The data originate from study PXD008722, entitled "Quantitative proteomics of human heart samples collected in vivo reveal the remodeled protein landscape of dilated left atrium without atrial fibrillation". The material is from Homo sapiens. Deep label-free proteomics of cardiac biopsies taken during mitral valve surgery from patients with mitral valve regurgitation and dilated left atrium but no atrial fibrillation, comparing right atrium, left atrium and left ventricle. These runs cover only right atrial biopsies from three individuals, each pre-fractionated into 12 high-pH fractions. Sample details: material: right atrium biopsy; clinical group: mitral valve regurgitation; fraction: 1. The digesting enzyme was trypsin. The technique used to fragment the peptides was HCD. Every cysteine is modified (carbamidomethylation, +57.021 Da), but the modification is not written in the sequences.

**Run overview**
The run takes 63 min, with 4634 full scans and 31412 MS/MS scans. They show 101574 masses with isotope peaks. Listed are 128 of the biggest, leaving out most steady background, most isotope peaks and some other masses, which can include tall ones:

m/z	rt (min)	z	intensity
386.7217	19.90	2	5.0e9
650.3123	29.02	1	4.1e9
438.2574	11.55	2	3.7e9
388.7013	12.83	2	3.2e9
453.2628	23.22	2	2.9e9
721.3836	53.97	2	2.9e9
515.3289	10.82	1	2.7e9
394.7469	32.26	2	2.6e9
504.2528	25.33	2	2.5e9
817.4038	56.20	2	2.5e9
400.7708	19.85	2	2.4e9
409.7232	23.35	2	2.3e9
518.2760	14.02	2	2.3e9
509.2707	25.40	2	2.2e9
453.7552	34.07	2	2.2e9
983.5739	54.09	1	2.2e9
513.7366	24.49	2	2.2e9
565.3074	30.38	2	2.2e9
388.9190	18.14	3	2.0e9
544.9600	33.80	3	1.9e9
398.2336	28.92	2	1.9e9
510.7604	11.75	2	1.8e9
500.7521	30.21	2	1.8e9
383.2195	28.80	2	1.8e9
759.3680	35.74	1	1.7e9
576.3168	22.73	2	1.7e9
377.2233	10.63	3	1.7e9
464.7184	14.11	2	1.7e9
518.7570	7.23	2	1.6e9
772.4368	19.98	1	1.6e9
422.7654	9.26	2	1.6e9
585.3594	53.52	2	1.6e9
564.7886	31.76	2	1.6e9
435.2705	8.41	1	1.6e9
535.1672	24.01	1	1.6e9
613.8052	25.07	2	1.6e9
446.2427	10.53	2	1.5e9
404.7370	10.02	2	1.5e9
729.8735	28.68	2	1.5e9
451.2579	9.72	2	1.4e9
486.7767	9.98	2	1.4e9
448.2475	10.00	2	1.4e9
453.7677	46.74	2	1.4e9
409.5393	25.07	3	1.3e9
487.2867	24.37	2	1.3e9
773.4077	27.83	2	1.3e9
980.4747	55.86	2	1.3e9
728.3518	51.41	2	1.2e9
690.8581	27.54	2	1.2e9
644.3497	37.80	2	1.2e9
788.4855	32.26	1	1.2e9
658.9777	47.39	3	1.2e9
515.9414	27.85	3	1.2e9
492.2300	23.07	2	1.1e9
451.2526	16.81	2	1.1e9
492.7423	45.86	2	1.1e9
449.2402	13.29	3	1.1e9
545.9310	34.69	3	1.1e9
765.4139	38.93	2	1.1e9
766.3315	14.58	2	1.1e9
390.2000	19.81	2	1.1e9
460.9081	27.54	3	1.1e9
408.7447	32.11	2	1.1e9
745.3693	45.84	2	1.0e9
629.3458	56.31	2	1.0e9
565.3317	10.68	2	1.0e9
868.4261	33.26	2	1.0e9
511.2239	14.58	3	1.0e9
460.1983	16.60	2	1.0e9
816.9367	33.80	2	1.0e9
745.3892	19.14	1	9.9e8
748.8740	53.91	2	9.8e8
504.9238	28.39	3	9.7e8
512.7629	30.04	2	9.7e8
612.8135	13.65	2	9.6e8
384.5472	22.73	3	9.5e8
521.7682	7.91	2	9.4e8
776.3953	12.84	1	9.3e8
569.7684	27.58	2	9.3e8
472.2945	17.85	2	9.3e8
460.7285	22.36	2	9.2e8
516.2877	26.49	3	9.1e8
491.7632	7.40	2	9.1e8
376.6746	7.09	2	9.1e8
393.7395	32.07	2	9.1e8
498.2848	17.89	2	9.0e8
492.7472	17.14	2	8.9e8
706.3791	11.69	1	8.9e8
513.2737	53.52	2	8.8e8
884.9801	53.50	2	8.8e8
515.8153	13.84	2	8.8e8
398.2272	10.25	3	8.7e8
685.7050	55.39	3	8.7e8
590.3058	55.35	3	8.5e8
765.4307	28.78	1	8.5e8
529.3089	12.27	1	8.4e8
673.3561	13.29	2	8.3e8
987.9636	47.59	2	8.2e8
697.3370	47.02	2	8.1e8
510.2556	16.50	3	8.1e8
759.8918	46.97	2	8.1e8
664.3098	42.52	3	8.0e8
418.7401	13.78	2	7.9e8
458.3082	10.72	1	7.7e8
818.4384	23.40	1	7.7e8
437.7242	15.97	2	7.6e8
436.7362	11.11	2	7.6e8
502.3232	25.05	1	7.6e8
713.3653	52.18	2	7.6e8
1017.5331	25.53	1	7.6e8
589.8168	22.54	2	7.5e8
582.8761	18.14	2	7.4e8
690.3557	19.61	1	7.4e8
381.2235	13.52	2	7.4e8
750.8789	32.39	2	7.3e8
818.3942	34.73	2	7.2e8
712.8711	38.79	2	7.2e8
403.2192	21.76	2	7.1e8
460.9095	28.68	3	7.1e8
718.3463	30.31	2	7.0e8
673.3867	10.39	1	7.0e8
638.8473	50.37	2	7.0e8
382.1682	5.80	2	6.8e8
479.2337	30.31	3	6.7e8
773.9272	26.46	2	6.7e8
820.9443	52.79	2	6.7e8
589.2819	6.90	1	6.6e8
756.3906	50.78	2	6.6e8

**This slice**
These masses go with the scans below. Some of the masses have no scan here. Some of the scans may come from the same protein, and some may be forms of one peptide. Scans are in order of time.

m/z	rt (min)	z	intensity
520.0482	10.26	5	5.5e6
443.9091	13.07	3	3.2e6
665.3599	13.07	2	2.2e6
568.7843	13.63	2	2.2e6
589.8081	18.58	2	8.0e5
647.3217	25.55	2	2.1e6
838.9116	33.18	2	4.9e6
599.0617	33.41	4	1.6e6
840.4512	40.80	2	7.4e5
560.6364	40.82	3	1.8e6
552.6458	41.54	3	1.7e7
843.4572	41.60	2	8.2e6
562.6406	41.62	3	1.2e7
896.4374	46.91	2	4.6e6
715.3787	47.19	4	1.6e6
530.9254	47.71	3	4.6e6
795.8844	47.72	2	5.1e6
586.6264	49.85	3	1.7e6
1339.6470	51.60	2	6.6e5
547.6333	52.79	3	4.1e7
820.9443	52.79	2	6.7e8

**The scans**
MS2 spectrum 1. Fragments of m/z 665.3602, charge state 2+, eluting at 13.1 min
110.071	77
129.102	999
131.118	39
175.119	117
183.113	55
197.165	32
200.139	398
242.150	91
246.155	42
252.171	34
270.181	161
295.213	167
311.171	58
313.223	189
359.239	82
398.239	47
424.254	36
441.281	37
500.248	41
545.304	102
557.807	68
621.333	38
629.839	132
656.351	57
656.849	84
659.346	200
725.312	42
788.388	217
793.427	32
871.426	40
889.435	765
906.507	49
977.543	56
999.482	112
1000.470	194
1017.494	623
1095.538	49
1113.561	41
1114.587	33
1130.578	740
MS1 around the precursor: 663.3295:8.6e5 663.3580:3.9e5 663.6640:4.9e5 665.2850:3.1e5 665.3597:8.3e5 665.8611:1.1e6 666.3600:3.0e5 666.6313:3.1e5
Interpreted peaks: y1 +R (175.119) | y2 +A (246.155) | y3 +L (359.239) | y5 +GE (545.304) | y6 +N (659.346) | y7 +E (788.388) | y8 +T (889.435) | y9 +Q (1017.494) | y10 +L (1130.578) | y11²⁺ +K (629.839) | b2 +AK (200.139) | b3 +L (313.223) | b4 +Q (441.281) | y8-H2O (871.426) | y9-H2O (999.482) | y9-NH3 (1000.470) | y9-H2O²⁺ (500.248) | y10-NH3 (1113.561) | y11-NH3²⁺ (621.333) | b2-NH3 (183.113) | b3-H2O (295.213) | b4-NH3 (424.254) | prec-H2O²⁺ (656.351) | prec-NH3²⁺ (656.849) | int. LQ (242.150)
Match: AKLQTENGELAR
Reliability: 0.99
Close rivals: -
From: Myosin-6 (MYH6, P13533)

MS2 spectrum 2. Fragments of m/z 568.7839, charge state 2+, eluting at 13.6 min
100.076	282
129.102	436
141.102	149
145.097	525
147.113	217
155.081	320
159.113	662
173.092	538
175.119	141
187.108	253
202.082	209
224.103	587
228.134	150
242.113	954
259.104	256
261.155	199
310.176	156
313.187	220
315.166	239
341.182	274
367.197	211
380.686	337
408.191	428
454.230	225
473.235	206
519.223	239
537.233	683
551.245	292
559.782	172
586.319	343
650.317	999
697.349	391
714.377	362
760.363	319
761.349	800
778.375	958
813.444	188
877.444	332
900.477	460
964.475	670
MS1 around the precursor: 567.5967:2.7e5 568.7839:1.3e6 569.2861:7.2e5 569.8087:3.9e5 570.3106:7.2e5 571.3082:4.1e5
Interpreted peaks: y1 +K (147.113) | y2 +N (261.155) | y3 +M(ox) (408.191) | y4 +E (537.233) | y5 +I (650.317) | y6 +Q (778.375) | y7 +V (877.444) | y8 +S (964.475) | b2 +AT (173.092) | y1-H2O (129.102) | y4-CH4SO (473.235) | y4-H2O (519.223) | y5-CH4SO (586.319) | y6-CH4SO (714.377) | y6-H2O (760.363) | y6-NH3 (761.349) | y6-H2O²⁺ (380.686) | y7-CH4SO (813.444) | y8-CH4SO (900.477) | b2-H2O (155.081) | b3-H2O (242.113) | b4-H2O (341.182) | a2 (145.097) | prec-H2O²⁺ (559.782) | int. SV-CO (159.113) | int. SV (187.108) | int. VQ (228.134) | int. SVQ (315.166)
Match: ATSVQIEM(ox)NK
Reliability: 0.99
Close rivals: -
From: Myosin-6 (MYH6, P13533) (or a close relative)

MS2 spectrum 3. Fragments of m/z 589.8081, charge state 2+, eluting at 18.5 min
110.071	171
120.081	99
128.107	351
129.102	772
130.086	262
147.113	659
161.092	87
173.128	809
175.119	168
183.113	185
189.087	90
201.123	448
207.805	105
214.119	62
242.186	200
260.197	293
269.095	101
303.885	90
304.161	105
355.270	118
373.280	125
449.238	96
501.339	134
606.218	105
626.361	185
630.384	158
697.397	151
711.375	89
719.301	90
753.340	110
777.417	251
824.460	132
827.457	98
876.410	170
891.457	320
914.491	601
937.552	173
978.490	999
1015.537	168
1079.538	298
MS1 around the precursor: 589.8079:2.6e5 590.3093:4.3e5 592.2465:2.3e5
Interpreted peaks: y1 +K (147.113) | y2 +I (260.197) | y3 +I (373.280) | y4 +Q (501.339) | y5 +E (630.384) | y6 +M(ox) (777.417) | y7 +N (891.457) | y8 +S (978.490) | y9 +T (1079.538) | b2 +VT (201.123) | y1-H2O (129.102) | y1-NH3 (130.086) | y2-H2O (242.186) | y3-H2O (355.270) | y7-CH4SO (827.457) | y8-CH4SO (914.491) | y9-CH4SO (1015.537) | b2-H2O (183.113) | a2 (173.128) | int. TS-CO (161.092) | int. TS (189.087)
Match: VTSNM(ox)EQIIK
Reliability: 0.99
Close rivals: -
From: Myosin-6 (MYH6, P13533) (or a close relative)

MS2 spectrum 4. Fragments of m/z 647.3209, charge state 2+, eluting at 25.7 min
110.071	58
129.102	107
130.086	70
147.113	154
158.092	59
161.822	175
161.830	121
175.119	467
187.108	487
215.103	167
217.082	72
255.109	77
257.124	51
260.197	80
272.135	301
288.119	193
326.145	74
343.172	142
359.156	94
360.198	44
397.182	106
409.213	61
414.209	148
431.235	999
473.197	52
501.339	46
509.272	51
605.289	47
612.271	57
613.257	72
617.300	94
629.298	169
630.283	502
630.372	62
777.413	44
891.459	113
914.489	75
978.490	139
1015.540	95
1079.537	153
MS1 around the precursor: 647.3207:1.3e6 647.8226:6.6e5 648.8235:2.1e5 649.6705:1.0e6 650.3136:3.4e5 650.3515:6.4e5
Against scan 3, this peptide measures about 115.03 Da heavier. The peaks in common include that scan's y1, y2, y4, y6, y7, y8 and y9.
Interpreted peaks: y1 +K (147.113) | y2 +I (260.197) | y4 +QI (501.339) | y6 +M(ox)E (777.413) | y7 +N (891.459) | y8 +S (978.490) | y9 +T (1079.537) | b2 +DV (215.103) | y1-H2O (129.102) | y1-NH3 (130.086) | y8-CH4SO (914.489) | y9-CH4SO (1015.540) | a2 (187.108)
Match: DVTSNM(ox)EQIIK
Reliability: 0.99
Close rivals: -
From: Myosin-6 (MYH6, P13533) (or a close relative)

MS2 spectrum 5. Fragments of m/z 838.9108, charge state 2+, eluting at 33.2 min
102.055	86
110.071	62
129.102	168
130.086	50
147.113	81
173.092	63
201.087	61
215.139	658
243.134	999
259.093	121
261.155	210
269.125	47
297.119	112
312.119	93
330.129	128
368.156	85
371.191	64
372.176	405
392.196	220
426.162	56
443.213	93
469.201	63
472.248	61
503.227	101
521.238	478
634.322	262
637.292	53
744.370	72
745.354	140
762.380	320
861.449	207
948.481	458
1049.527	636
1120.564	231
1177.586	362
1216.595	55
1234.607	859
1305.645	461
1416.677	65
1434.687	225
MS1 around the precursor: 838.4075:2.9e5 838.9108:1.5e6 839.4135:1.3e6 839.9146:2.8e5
Interpreted peaks: y1 +K (147.113) | y2 +N (261.155) | y3 +M (392.196) | y4 +E (521.238) | y5 +I (634.322) | y6 +Q (762.380) | y7 +V (861.449) | y8 +S (948.481) | y9 +T (1049.527) | y10 +A (1120.564) | y11 +G (1177.586) | y12 +G (1234.607) | y13 +A (1305.645) | y14 +E (1434.687) | b2 +LE (243.134) | b3 +E (372.176) | b4 +A (443.213) | b14 (1416.677) | y1-H2O (129.102) | y1-NH3 (130.086) | y4-H2O (503.227) | y6-H2O (744.370) | y6-NH3 (745.354) | y12-H2O (1216.595) | a2 (215.139) | int. AT (173.092) | int. EA (201.087) | int. EE (259.093) | int. EEA-H2O (312.119) | int. EEA (330.129) | int. QIE (371.191) | imm. E (102.055)
Match: LEEAGGATSVQIEMNK
Reliability: 0.99
Close rivals: -
From: Myosin-6 (MYH6, P13533) (or a close relative)

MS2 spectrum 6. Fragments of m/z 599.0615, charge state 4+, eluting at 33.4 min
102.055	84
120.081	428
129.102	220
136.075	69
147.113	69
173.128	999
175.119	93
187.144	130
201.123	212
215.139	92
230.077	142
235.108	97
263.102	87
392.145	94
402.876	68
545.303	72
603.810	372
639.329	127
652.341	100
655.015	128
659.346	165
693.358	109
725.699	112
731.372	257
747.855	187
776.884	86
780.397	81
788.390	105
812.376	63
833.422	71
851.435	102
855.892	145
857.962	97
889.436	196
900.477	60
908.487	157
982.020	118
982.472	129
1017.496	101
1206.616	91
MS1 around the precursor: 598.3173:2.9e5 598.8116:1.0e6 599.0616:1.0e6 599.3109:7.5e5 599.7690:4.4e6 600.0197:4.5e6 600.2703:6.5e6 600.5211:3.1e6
Interpreted peaks: y1 +R (175.119) | y5 (545.303) | y6 +N (659.346) | y7 +E (788.390) | y8 +T (889.436) | y9 +Q (1017.496) | y15²⁺ (857.962) | y16²⁺ +T (908.487) | y17²⁺ +F (982.020) | y17³⁺ (655.015) | y18³⁺ +D (693.358) | y19³⁺ +N (731.372) | b2 +SL (201.123) | a2 (173.128) | int. ND (230.077) | int. DF-CO (235.108) | int. DF (263.102) | imm. E (102.055) | imm. F (120.081)
Match: SLNDFTTQRAKLQTENGELAR picked at isotope +1
Reliability: 0.99
Close rivals: -
From: Myosin-6 (MYH6, P13533)

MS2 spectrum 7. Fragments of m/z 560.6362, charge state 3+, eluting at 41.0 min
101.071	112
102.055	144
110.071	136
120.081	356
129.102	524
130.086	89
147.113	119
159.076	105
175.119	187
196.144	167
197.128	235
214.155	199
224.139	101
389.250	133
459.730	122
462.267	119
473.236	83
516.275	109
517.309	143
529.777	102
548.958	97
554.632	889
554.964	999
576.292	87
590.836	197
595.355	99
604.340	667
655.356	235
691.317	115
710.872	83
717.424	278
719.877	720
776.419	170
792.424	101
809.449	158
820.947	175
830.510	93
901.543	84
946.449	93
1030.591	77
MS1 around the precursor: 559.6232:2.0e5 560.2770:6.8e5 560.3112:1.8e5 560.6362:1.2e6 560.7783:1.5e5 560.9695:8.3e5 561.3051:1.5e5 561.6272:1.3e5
Interpreted peaks: y1 +R (175.119) | y3 +LT (389.250) | y4 +Q (517.309) | y5 +S (604.340) | y6 +I (717.424) | y7 +L (830.510) | y8 +A (901.543) | y10²⁺ +KE(na) (590.836) | y11²⁺ +E (655.356) | y12²⁺ +E (719.877) | y13²⁺ +L (776.419) | y12-H2O²⁺ (710.872) | b2-H2O (224.139) | b8-NH3 (946.449) | b8-H2O²⁺ (473.236) | b9-H2O²⁺ (529.777) | a1 (101.071) | a2 (214.155) | prec-H2O³⁺ (554.632) | prec-NH3³⁺ (554.964) | imm. E (102.055)
Match: QLEEKEALISQLTR and a sodium ion in place of a proton (+21.982 Da), position not fixed by the fragments
Reliability: 0.90
Close rivals: -
From: Myosin-6 (MYH6, P13533)

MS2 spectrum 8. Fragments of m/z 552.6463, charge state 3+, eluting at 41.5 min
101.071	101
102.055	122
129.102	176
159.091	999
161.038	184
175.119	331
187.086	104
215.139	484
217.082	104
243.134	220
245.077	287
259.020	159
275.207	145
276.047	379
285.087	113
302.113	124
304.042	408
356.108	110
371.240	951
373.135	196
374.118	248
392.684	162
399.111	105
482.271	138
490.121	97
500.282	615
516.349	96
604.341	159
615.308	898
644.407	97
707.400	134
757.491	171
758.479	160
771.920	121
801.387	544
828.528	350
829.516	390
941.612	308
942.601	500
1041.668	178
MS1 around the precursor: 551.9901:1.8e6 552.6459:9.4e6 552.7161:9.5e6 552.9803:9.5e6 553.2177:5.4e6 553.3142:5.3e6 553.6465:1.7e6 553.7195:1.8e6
Interpreted peaks: y2 +KK (275.207) | y4 +LQ (516.349) | y5 +Q (644.407) | y6 +L (757.491) | y7 +A (828.528) | y8 +L (941.612) | y12²⁺ (707.400) | y13²⁺ +E (771.920) | b2 +IE (243.134) | y1-H2O (129.102) | a2 (215.139) | imm. Q (101.071) | imm. E (102.055)
Match: IEDEQ(deam)VLALQLQKK
Reliability: 0.50
Close rivals: IEDEQVLALQ(deam)LQKK [0.10]
From: Myosin-6 (MYH6, P13533), if the peptide is right

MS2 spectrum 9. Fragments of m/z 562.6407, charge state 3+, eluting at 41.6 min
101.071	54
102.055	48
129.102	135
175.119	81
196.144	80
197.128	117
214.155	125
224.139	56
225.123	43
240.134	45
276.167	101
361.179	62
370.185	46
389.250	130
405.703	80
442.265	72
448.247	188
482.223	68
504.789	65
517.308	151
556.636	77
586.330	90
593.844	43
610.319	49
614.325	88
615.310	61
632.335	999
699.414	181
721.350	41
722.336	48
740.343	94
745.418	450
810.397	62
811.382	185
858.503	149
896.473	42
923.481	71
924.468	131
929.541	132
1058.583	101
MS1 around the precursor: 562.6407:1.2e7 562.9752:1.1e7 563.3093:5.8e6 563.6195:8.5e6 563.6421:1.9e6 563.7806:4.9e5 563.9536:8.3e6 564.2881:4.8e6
Compared with scan 7, the neutral mass is about 6.01 Da heavier. Recurring here: that scan's y1, y3 and y4. Shifted by that mass, divided by the ion's charge: that scan's y10²⁺ to 593.844.
Interpreted peaks: y1 +R (175.119) | y2 +T (276.167) | y3 +L (389.250) | y4 +Q (517.308) | y5 +S(fo) (632.335) | y6 +I (745.418) | y7 +L (858.503) | y8 +A (929.541) | y9 +E (1058.583) | y10²⁺ +K (593.844) | y5-H2O (614.325) | y5-NH3 (615.310) | b2-H2O (224.139) | b2-NH3 (225.123) | b4-H2O (482.223) | b5-H2O (610.319) | b6-NH3 (740.343) | b6-H2O²⁺ (370.185) | b7-H2O (810.397) | b7-NH3 (811.382) | b7-H2O²⁺ (405.703) | b8-H2O (923.481) | b8-NH3 (924.468) | a1 (101.071) | a2 (214.155) | prec-H2O³⁺ (556.636) | int. KEAL (442.265) | imm. E (102.055)
Match: QLEEKEALIS(fo)QLTR
Reliability: 0.90
Close rivals: -
From: Myosin-6 (MYH6, P13533)

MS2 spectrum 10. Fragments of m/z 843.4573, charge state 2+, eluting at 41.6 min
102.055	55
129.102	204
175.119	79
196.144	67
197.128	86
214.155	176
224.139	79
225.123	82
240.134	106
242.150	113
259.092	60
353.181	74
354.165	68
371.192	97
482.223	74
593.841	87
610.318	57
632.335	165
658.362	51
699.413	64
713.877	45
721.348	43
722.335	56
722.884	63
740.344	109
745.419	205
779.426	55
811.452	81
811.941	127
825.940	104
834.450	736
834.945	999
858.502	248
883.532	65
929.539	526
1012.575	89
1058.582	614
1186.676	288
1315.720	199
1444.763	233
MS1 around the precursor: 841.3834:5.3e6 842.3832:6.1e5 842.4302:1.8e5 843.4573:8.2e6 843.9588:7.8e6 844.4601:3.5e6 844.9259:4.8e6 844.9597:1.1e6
Same neutral mass as scan 9, in a different charge state and at about the same time. The peaks in common include that scan's y1, y5, y6, y7, y8, y9 and y10²⁺.
Interpreted peaks: y1 +R (175.119) | y5 (632.335) | y6 +I (745.419) | y7 +L (858.502) | y8 +A (929.539) | y9 +E (1058.582) | y10 +K (1186.676) | y10²⁺ (593.841) | y11 +E (1315.720) | y11²⁺ (658.362) | y12 +E (1444.763) | y12²⁺ (722.884) | y13²⁺ +L (779.426) | b2 +QL (242.150) | b3 +E (371.192) | y12-H2O²⁺ (713.877) | b2-H2O (224.139) | b2-NH3 (225.123) | b3-H2O (353.181) | b3-NH3 (354.165) | b4-H2O (482.223) | b5-H2O (610.318) | b6-NH3 (740.344) | a2 (214.155) | prec-H2O²⁺ (834.450) | prec-NH3²⁺ (834.945) | int. EE (259.092) | imm. E (102.055)
Match: QLEEKEALIS(fo)QLTR
Reliability: 0.55
Close rivals: QLEEKEALISQLT(fo)R [0.30]
From: Myosin-6 (MYH6, P13533)

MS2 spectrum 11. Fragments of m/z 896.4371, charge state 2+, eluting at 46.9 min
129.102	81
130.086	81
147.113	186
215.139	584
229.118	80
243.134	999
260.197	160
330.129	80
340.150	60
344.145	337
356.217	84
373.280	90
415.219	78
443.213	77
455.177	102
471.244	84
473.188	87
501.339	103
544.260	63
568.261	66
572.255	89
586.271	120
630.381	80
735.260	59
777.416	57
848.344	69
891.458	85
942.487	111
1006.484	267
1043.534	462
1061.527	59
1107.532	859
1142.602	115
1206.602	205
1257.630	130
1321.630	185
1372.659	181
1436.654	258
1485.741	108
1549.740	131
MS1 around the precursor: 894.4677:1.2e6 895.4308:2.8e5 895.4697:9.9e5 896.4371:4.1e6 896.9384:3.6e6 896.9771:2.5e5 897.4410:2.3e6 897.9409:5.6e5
Against scan 4, the neutral mass is about 498.23 Da heavier. Shared peaks include scan 4's y1, y2, y4, y6 and y7.
Interpreted peaks: y1 +K (147.113) | y2 +I (260.197) | y3 +I (373.280) | y4 +Q (501.339) | y5 +E (630.381) | y6 +M(ox) (777.416) | y7 +N (891.458) | y8 +S(fo) (1006.484) | y9 +T (1107.532) | y10 +V (1206.602) | y11 +D (1321.630) | y12 +D (1436.654) | y13 +L (1549.740) | b2 +LE (243.134) | b3 +L (356.217) | b4 +D (471.244) | b5 +D (586.271) | y1-H2O (129.102) | y1-NH3 (130.086) | y8-CH4SO (942.487) | y9-CH4SO (1043.534) | y10-CH4SO (1142.602) | y11-CH4SO (1257.630) | y12-CH4SO (1372.659) | y13-CH4SO (1485.741) | b5-H2O (568.261) | a2 (215.139) | int. LD (229.118) | int. DDV (330.129) | int. LDD (344.145) | int. LDDV (443.213) | int. ELDD (473.188)
Match: LELDDVTS(fo)NM(ox)EQIIK
Reliability: 0.90
Close rivals: -
From: Myosin-6 (MYH6, P13533) (or a close relative)

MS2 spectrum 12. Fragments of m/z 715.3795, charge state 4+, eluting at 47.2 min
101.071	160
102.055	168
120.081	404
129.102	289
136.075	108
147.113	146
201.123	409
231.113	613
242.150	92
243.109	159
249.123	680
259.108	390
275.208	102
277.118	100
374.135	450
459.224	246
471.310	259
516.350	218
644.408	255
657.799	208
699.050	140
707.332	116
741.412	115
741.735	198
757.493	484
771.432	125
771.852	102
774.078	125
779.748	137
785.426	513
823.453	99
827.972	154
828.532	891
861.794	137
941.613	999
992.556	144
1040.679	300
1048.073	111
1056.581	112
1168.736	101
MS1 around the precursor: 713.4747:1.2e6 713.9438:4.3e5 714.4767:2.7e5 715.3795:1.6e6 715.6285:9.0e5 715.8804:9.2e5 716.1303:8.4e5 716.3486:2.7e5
Interpreted peaks: y1 +K (147.113) | y2 +K (275.208) | y4 +LQ (516.350) | y5 +Q (644.408) | y6 +L (757.493) | y7 +A (828.532) | y8 +L (941.613) | y8²⁺ (471.310) | y9 +V (1040.679) | y10 +Q (1168.736) | y13²⁺ +EDE (771.432) | y14²⁺ +I (827.972) | y17²⁺ +NSK (992.556) | y18²⁺ +Q (1056.581) | y20³⁺ +NQ (785.426) | b2 +EF (277.118) | y1-H2O (129.102) | y18-NH3²⁺ (1048.073) | b2-H2O (259.108) | b3-H2O (374.135) | a1 (102.055) | a2 (249.123) | int. LQ (242.150) | int. NQ (243.109) | imm. Q (101.071) | imm. F (120.081)
Match: EFDINQQNSKIEDEQVLALQLQKK
Reliability: 0.99
Close rivals: -
From: Myosin-6 (MYH6, P13533)

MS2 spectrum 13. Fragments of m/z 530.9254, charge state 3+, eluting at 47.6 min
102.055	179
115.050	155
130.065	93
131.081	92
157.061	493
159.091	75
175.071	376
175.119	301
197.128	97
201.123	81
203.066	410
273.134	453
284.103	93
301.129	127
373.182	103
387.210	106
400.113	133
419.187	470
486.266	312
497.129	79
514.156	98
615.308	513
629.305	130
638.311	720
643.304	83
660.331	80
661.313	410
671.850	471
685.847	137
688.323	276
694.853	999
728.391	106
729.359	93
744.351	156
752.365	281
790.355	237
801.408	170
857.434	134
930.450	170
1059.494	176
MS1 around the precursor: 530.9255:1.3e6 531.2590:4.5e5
Interpreted peaks: y1 +R (175.119) | y3 +S(fo)E (419.187) | y5 +EI (661.313) | y6 +E (790.355) | y10²⁺ (638.311) | y11²⁺ +L (694.853) | y12²⁺ +D (752.365) | b2 +SD (203.066) | b6 (688.323) | b7 +L (801.408) | b8 +E (930.450) | b9 +E (1059.494) | y5-H2O (643.304) | y10-H2O²⁺ (629.305) | y11-H2O²⁺ (685.847) | a2 (175.071) | a6 (660.331) | int. LS (201.123) | int. SRE (373.182) | int. LSRE (486.266) | imm. E (102.055)
Match: SDLSRELEEIS(fo)ER
Reliability: 0.90
Close rivals: -
From: Myosin-6 (MYH6, P13533) (or a close relative)

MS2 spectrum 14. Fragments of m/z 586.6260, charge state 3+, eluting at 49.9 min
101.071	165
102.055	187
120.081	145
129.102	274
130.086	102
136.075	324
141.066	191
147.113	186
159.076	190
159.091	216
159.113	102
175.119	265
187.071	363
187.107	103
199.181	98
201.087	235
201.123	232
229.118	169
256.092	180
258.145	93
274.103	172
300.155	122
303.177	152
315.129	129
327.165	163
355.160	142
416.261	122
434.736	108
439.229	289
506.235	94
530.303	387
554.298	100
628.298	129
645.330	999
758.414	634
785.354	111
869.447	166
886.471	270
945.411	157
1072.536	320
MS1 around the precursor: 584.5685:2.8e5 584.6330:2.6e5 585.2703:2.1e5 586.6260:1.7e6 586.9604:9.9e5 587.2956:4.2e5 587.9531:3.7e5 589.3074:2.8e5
Interpreted peaks: y1 +R (175.119) | y2 +Q (303.177) | y3 +L (416.261) | y4 +N (530.303) | y5 +D (645.330) | y6 +I (758.414) | y7 +Q (886.471) | y9 +GE (1072.536) | b2 +AD (187.071) | b3 +S (274.103) | y5-NH3 (628.298) | y7-NH3 (869.447) | y7-H2O²⁺ (434.736) | b3-H2O (256.092) | b4-H2O (355.160) | a2 (159.076) | int. SV-CO (159.113) | int. SV (187.107) | int. AE (201.087) | int. ID-CO (201.123) | int. ID (229.118) | int. SVA (258.145) | int. VAE (300.155) | int. GEQ (315.129) | imm. Q (101.071) | imm. E (102.055)
Match: ADSVAELGEQIDNLQR
Reliability: 0.99
Close rivals: -
From: Myosin-6 (MYH6, P13533) (or a close relative)

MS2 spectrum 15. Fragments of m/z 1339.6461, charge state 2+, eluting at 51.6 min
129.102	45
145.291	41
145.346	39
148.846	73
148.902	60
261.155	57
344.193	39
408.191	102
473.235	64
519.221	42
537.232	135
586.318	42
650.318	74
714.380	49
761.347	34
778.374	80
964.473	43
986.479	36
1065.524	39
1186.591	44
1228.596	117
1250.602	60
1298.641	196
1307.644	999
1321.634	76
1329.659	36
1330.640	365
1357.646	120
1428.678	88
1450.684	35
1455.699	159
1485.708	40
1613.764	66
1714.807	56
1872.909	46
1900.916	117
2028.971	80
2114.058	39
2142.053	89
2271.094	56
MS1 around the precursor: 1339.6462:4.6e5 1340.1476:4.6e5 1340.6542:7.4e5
Relative to scan 2, this peptide measures about 1541.72 Da heavier. The peaks in common include scan 2's y2, y3, y4, y5, y6 and y8. Moved by the same mass: scan 2's b2 to 1714.807 (b16 here).
Interpreted peaks: y2 +NK (261.155) | y3 +M(ox) (408.191) | y4 +E (537.232) | y5 +I (650.318) | y6 +Q (778.374) | y8 +SV (964.473) | y9 +T (1065.524) | y12 +GGA (1250.602) | y13 +A (1321.634) | y14 +E (1450.684) | b8 (986.479) | b10 +LE (1228.596) | b11 +E (1357.646) | b12 +A (1428.678) | b13 +G (1485.708) | b15 +GA (1613.764) | b16 +T (1714.807) | b18 +SV (1900.916) | b19 +Q (2028.971) | b20 +I (2142.053) | b21 +E (2271.094) | y1-H2O (129.102) | y3-CH4SO (344.193) | y4-CH4SO (473.235) | y4-H2O (519.221) | y5-CH4SO (586.318) | y6-CH4SO (714.380) | y6-NH3 (761.347) | a11 (1329.659) | a18 (1872.909) | a20 (2114.058) | prec-CH4SO²⁺ (1307.644) | prec-H2O²⁺ (1330.640)
Match: ELEEISERLEEAGGATSVQIEM(ox)NK
Reliability: 0.99
Close rivals: -
From: Myosin-6 (MYH6, P13533) (or a close relative)

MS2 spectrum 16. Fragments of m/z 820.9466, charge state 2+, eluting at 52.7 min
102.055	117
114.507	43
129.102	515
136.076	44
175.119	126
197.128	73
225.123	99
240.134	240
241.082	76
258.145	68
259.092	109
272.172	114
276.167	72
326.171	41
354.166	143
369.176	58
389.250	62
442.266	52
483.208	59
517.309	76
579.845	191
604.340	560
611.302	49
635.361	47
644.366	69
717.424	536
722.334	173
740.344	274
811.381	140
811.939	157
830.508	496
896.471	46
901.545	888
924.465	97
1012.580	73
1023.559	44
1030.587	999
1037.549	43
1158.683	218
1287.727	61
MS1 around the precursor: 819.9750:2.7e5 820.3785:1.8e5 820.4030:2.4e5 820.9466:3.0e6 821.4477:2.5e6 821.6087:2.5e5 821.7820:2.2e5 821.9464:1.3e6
Against scan 7, the neutral mass is about 39.01 Da lighter. The peaks in common include scan 7's y1, y3, y4, y5, y6, y7 and y8.
Interpreted peaks: y1 +R (175.119) | y2 +T (276.167) | y3 +L (389.250) | y4 +Q (517.309) | y5 +S (604.340) | y6 +I (717.424) | y7 +L (830.508) | y8 +A (901.545) | y9 +E (1030.587) | y10 +K (1158.683) | y10²⁺ (579.845) | y11 +E (1287.727) | y11²⁺ (644.366) | b2 +(pyro)-QL (225.123) | b3 +E (354.166) | b4 +E (483.208) | b5 +K (611.302) | b6 +E (740.344) | b7 +A (811.381) | b8 +L (924.465) | b9 +I (1037.549) | y9-H2O (1012.580) | y11-H2O²⁺ (635.361) | b6-H2O (722.334) | a2 (197.128) | a3 (326.171) | a8 (896.471) | prec-H2O²⁺ (811.939) | int. EK-H2O (240.134) | int. EE-H2O (241.082) | int. EK (258.145) | int. EE (259.092) | int. KEAL (442.266) | imm. E (102.055)
Match: (pyro)-QLEEKEALISQLTR
Reliability: 0.99
Close rivals: -
From: Myosin-6 (MYH6, P13533)

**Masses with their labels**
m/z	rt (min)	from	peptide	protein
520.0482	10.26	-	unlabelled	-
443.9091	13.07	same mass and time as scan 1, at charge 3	AKLQTENGELAR	MYH6
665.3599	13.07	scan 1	AKLQTENGELAR	MYH6
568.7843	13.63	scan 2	ATSVQIEM(ox)NK	MYH6 (or a close relative)
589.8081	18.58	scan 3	VTSNM(ox)EQIIK	MYH6 (or a close relative)
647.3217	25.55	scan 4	DVTSNM(ox)EQIIK	MYH6 (or a close relative)
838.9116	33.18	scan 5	LEEAGGATSVQIEMNK	MYH6 (or a close relative)
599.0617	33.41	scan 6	SLNDFTTQRAKLQTENGELAR picked at isotope +1	MYH6
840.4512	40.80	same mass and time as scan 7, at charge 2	QLEEKEALISQLTR + a sodium ion in place of a proton (+21.982 Da) (site open)	MYH6
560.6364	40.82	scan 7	QLEEKEALISQLTR plus a sodium ion in place of a proton (+21.982 Da), site not determined	MYH6
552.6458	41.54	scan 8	IEDEQ(deam)VLALQLQKK (only a guess)	MYH6, if the peptide is right
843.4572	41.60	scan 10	QLEEKEALIS(fo)QLTR (site uncertain)	MYH6
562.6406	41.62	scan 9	QLEEKEALIS(fo)QLTR	MYH6
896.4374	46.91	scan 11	LELDDVTS(fo)NM(ox)EQIIK	MYH6 (or a close relative)
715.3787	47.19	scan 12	EFDINQQNSKIEDEQVLALQLQKK	MYH6
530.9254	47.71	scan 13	SDLSRELEEIS(fo)ER	MYH6 (or a close relative)
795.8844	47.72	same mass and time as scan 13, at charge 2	SDLSRELEEIS(fo)ER	MYH6 (or a close relative)
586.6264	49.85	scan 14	ADSVAELGEQIDNLQR	MYH6 (or a close relative)
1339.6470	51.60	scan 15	ELEEISERLEEAGGATSVQIEM(ox)NK	MYH6 (or a close relative)
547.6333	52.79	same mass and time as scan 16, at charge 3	(pyro)-QLEEKEALISQLTR	MYH6
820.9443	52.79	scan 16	(pyro)-QLEEKEALISQLTR	MYH6

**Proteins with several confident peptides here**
- Scans 1, 2, 3, 4, 5, 6, 7, 9, 10, 11, 12, 13, 14, 15 and 16: 12 peptides of Myosin-6 (MYH6, P13533). These scans cover residues 1086-1109, 1139-1167, 1199-1214, 1228-1242 and 1271-1305 of its 1939 residues. 8 of the peptides could also come from a close relative. Scan 8 may belong here too.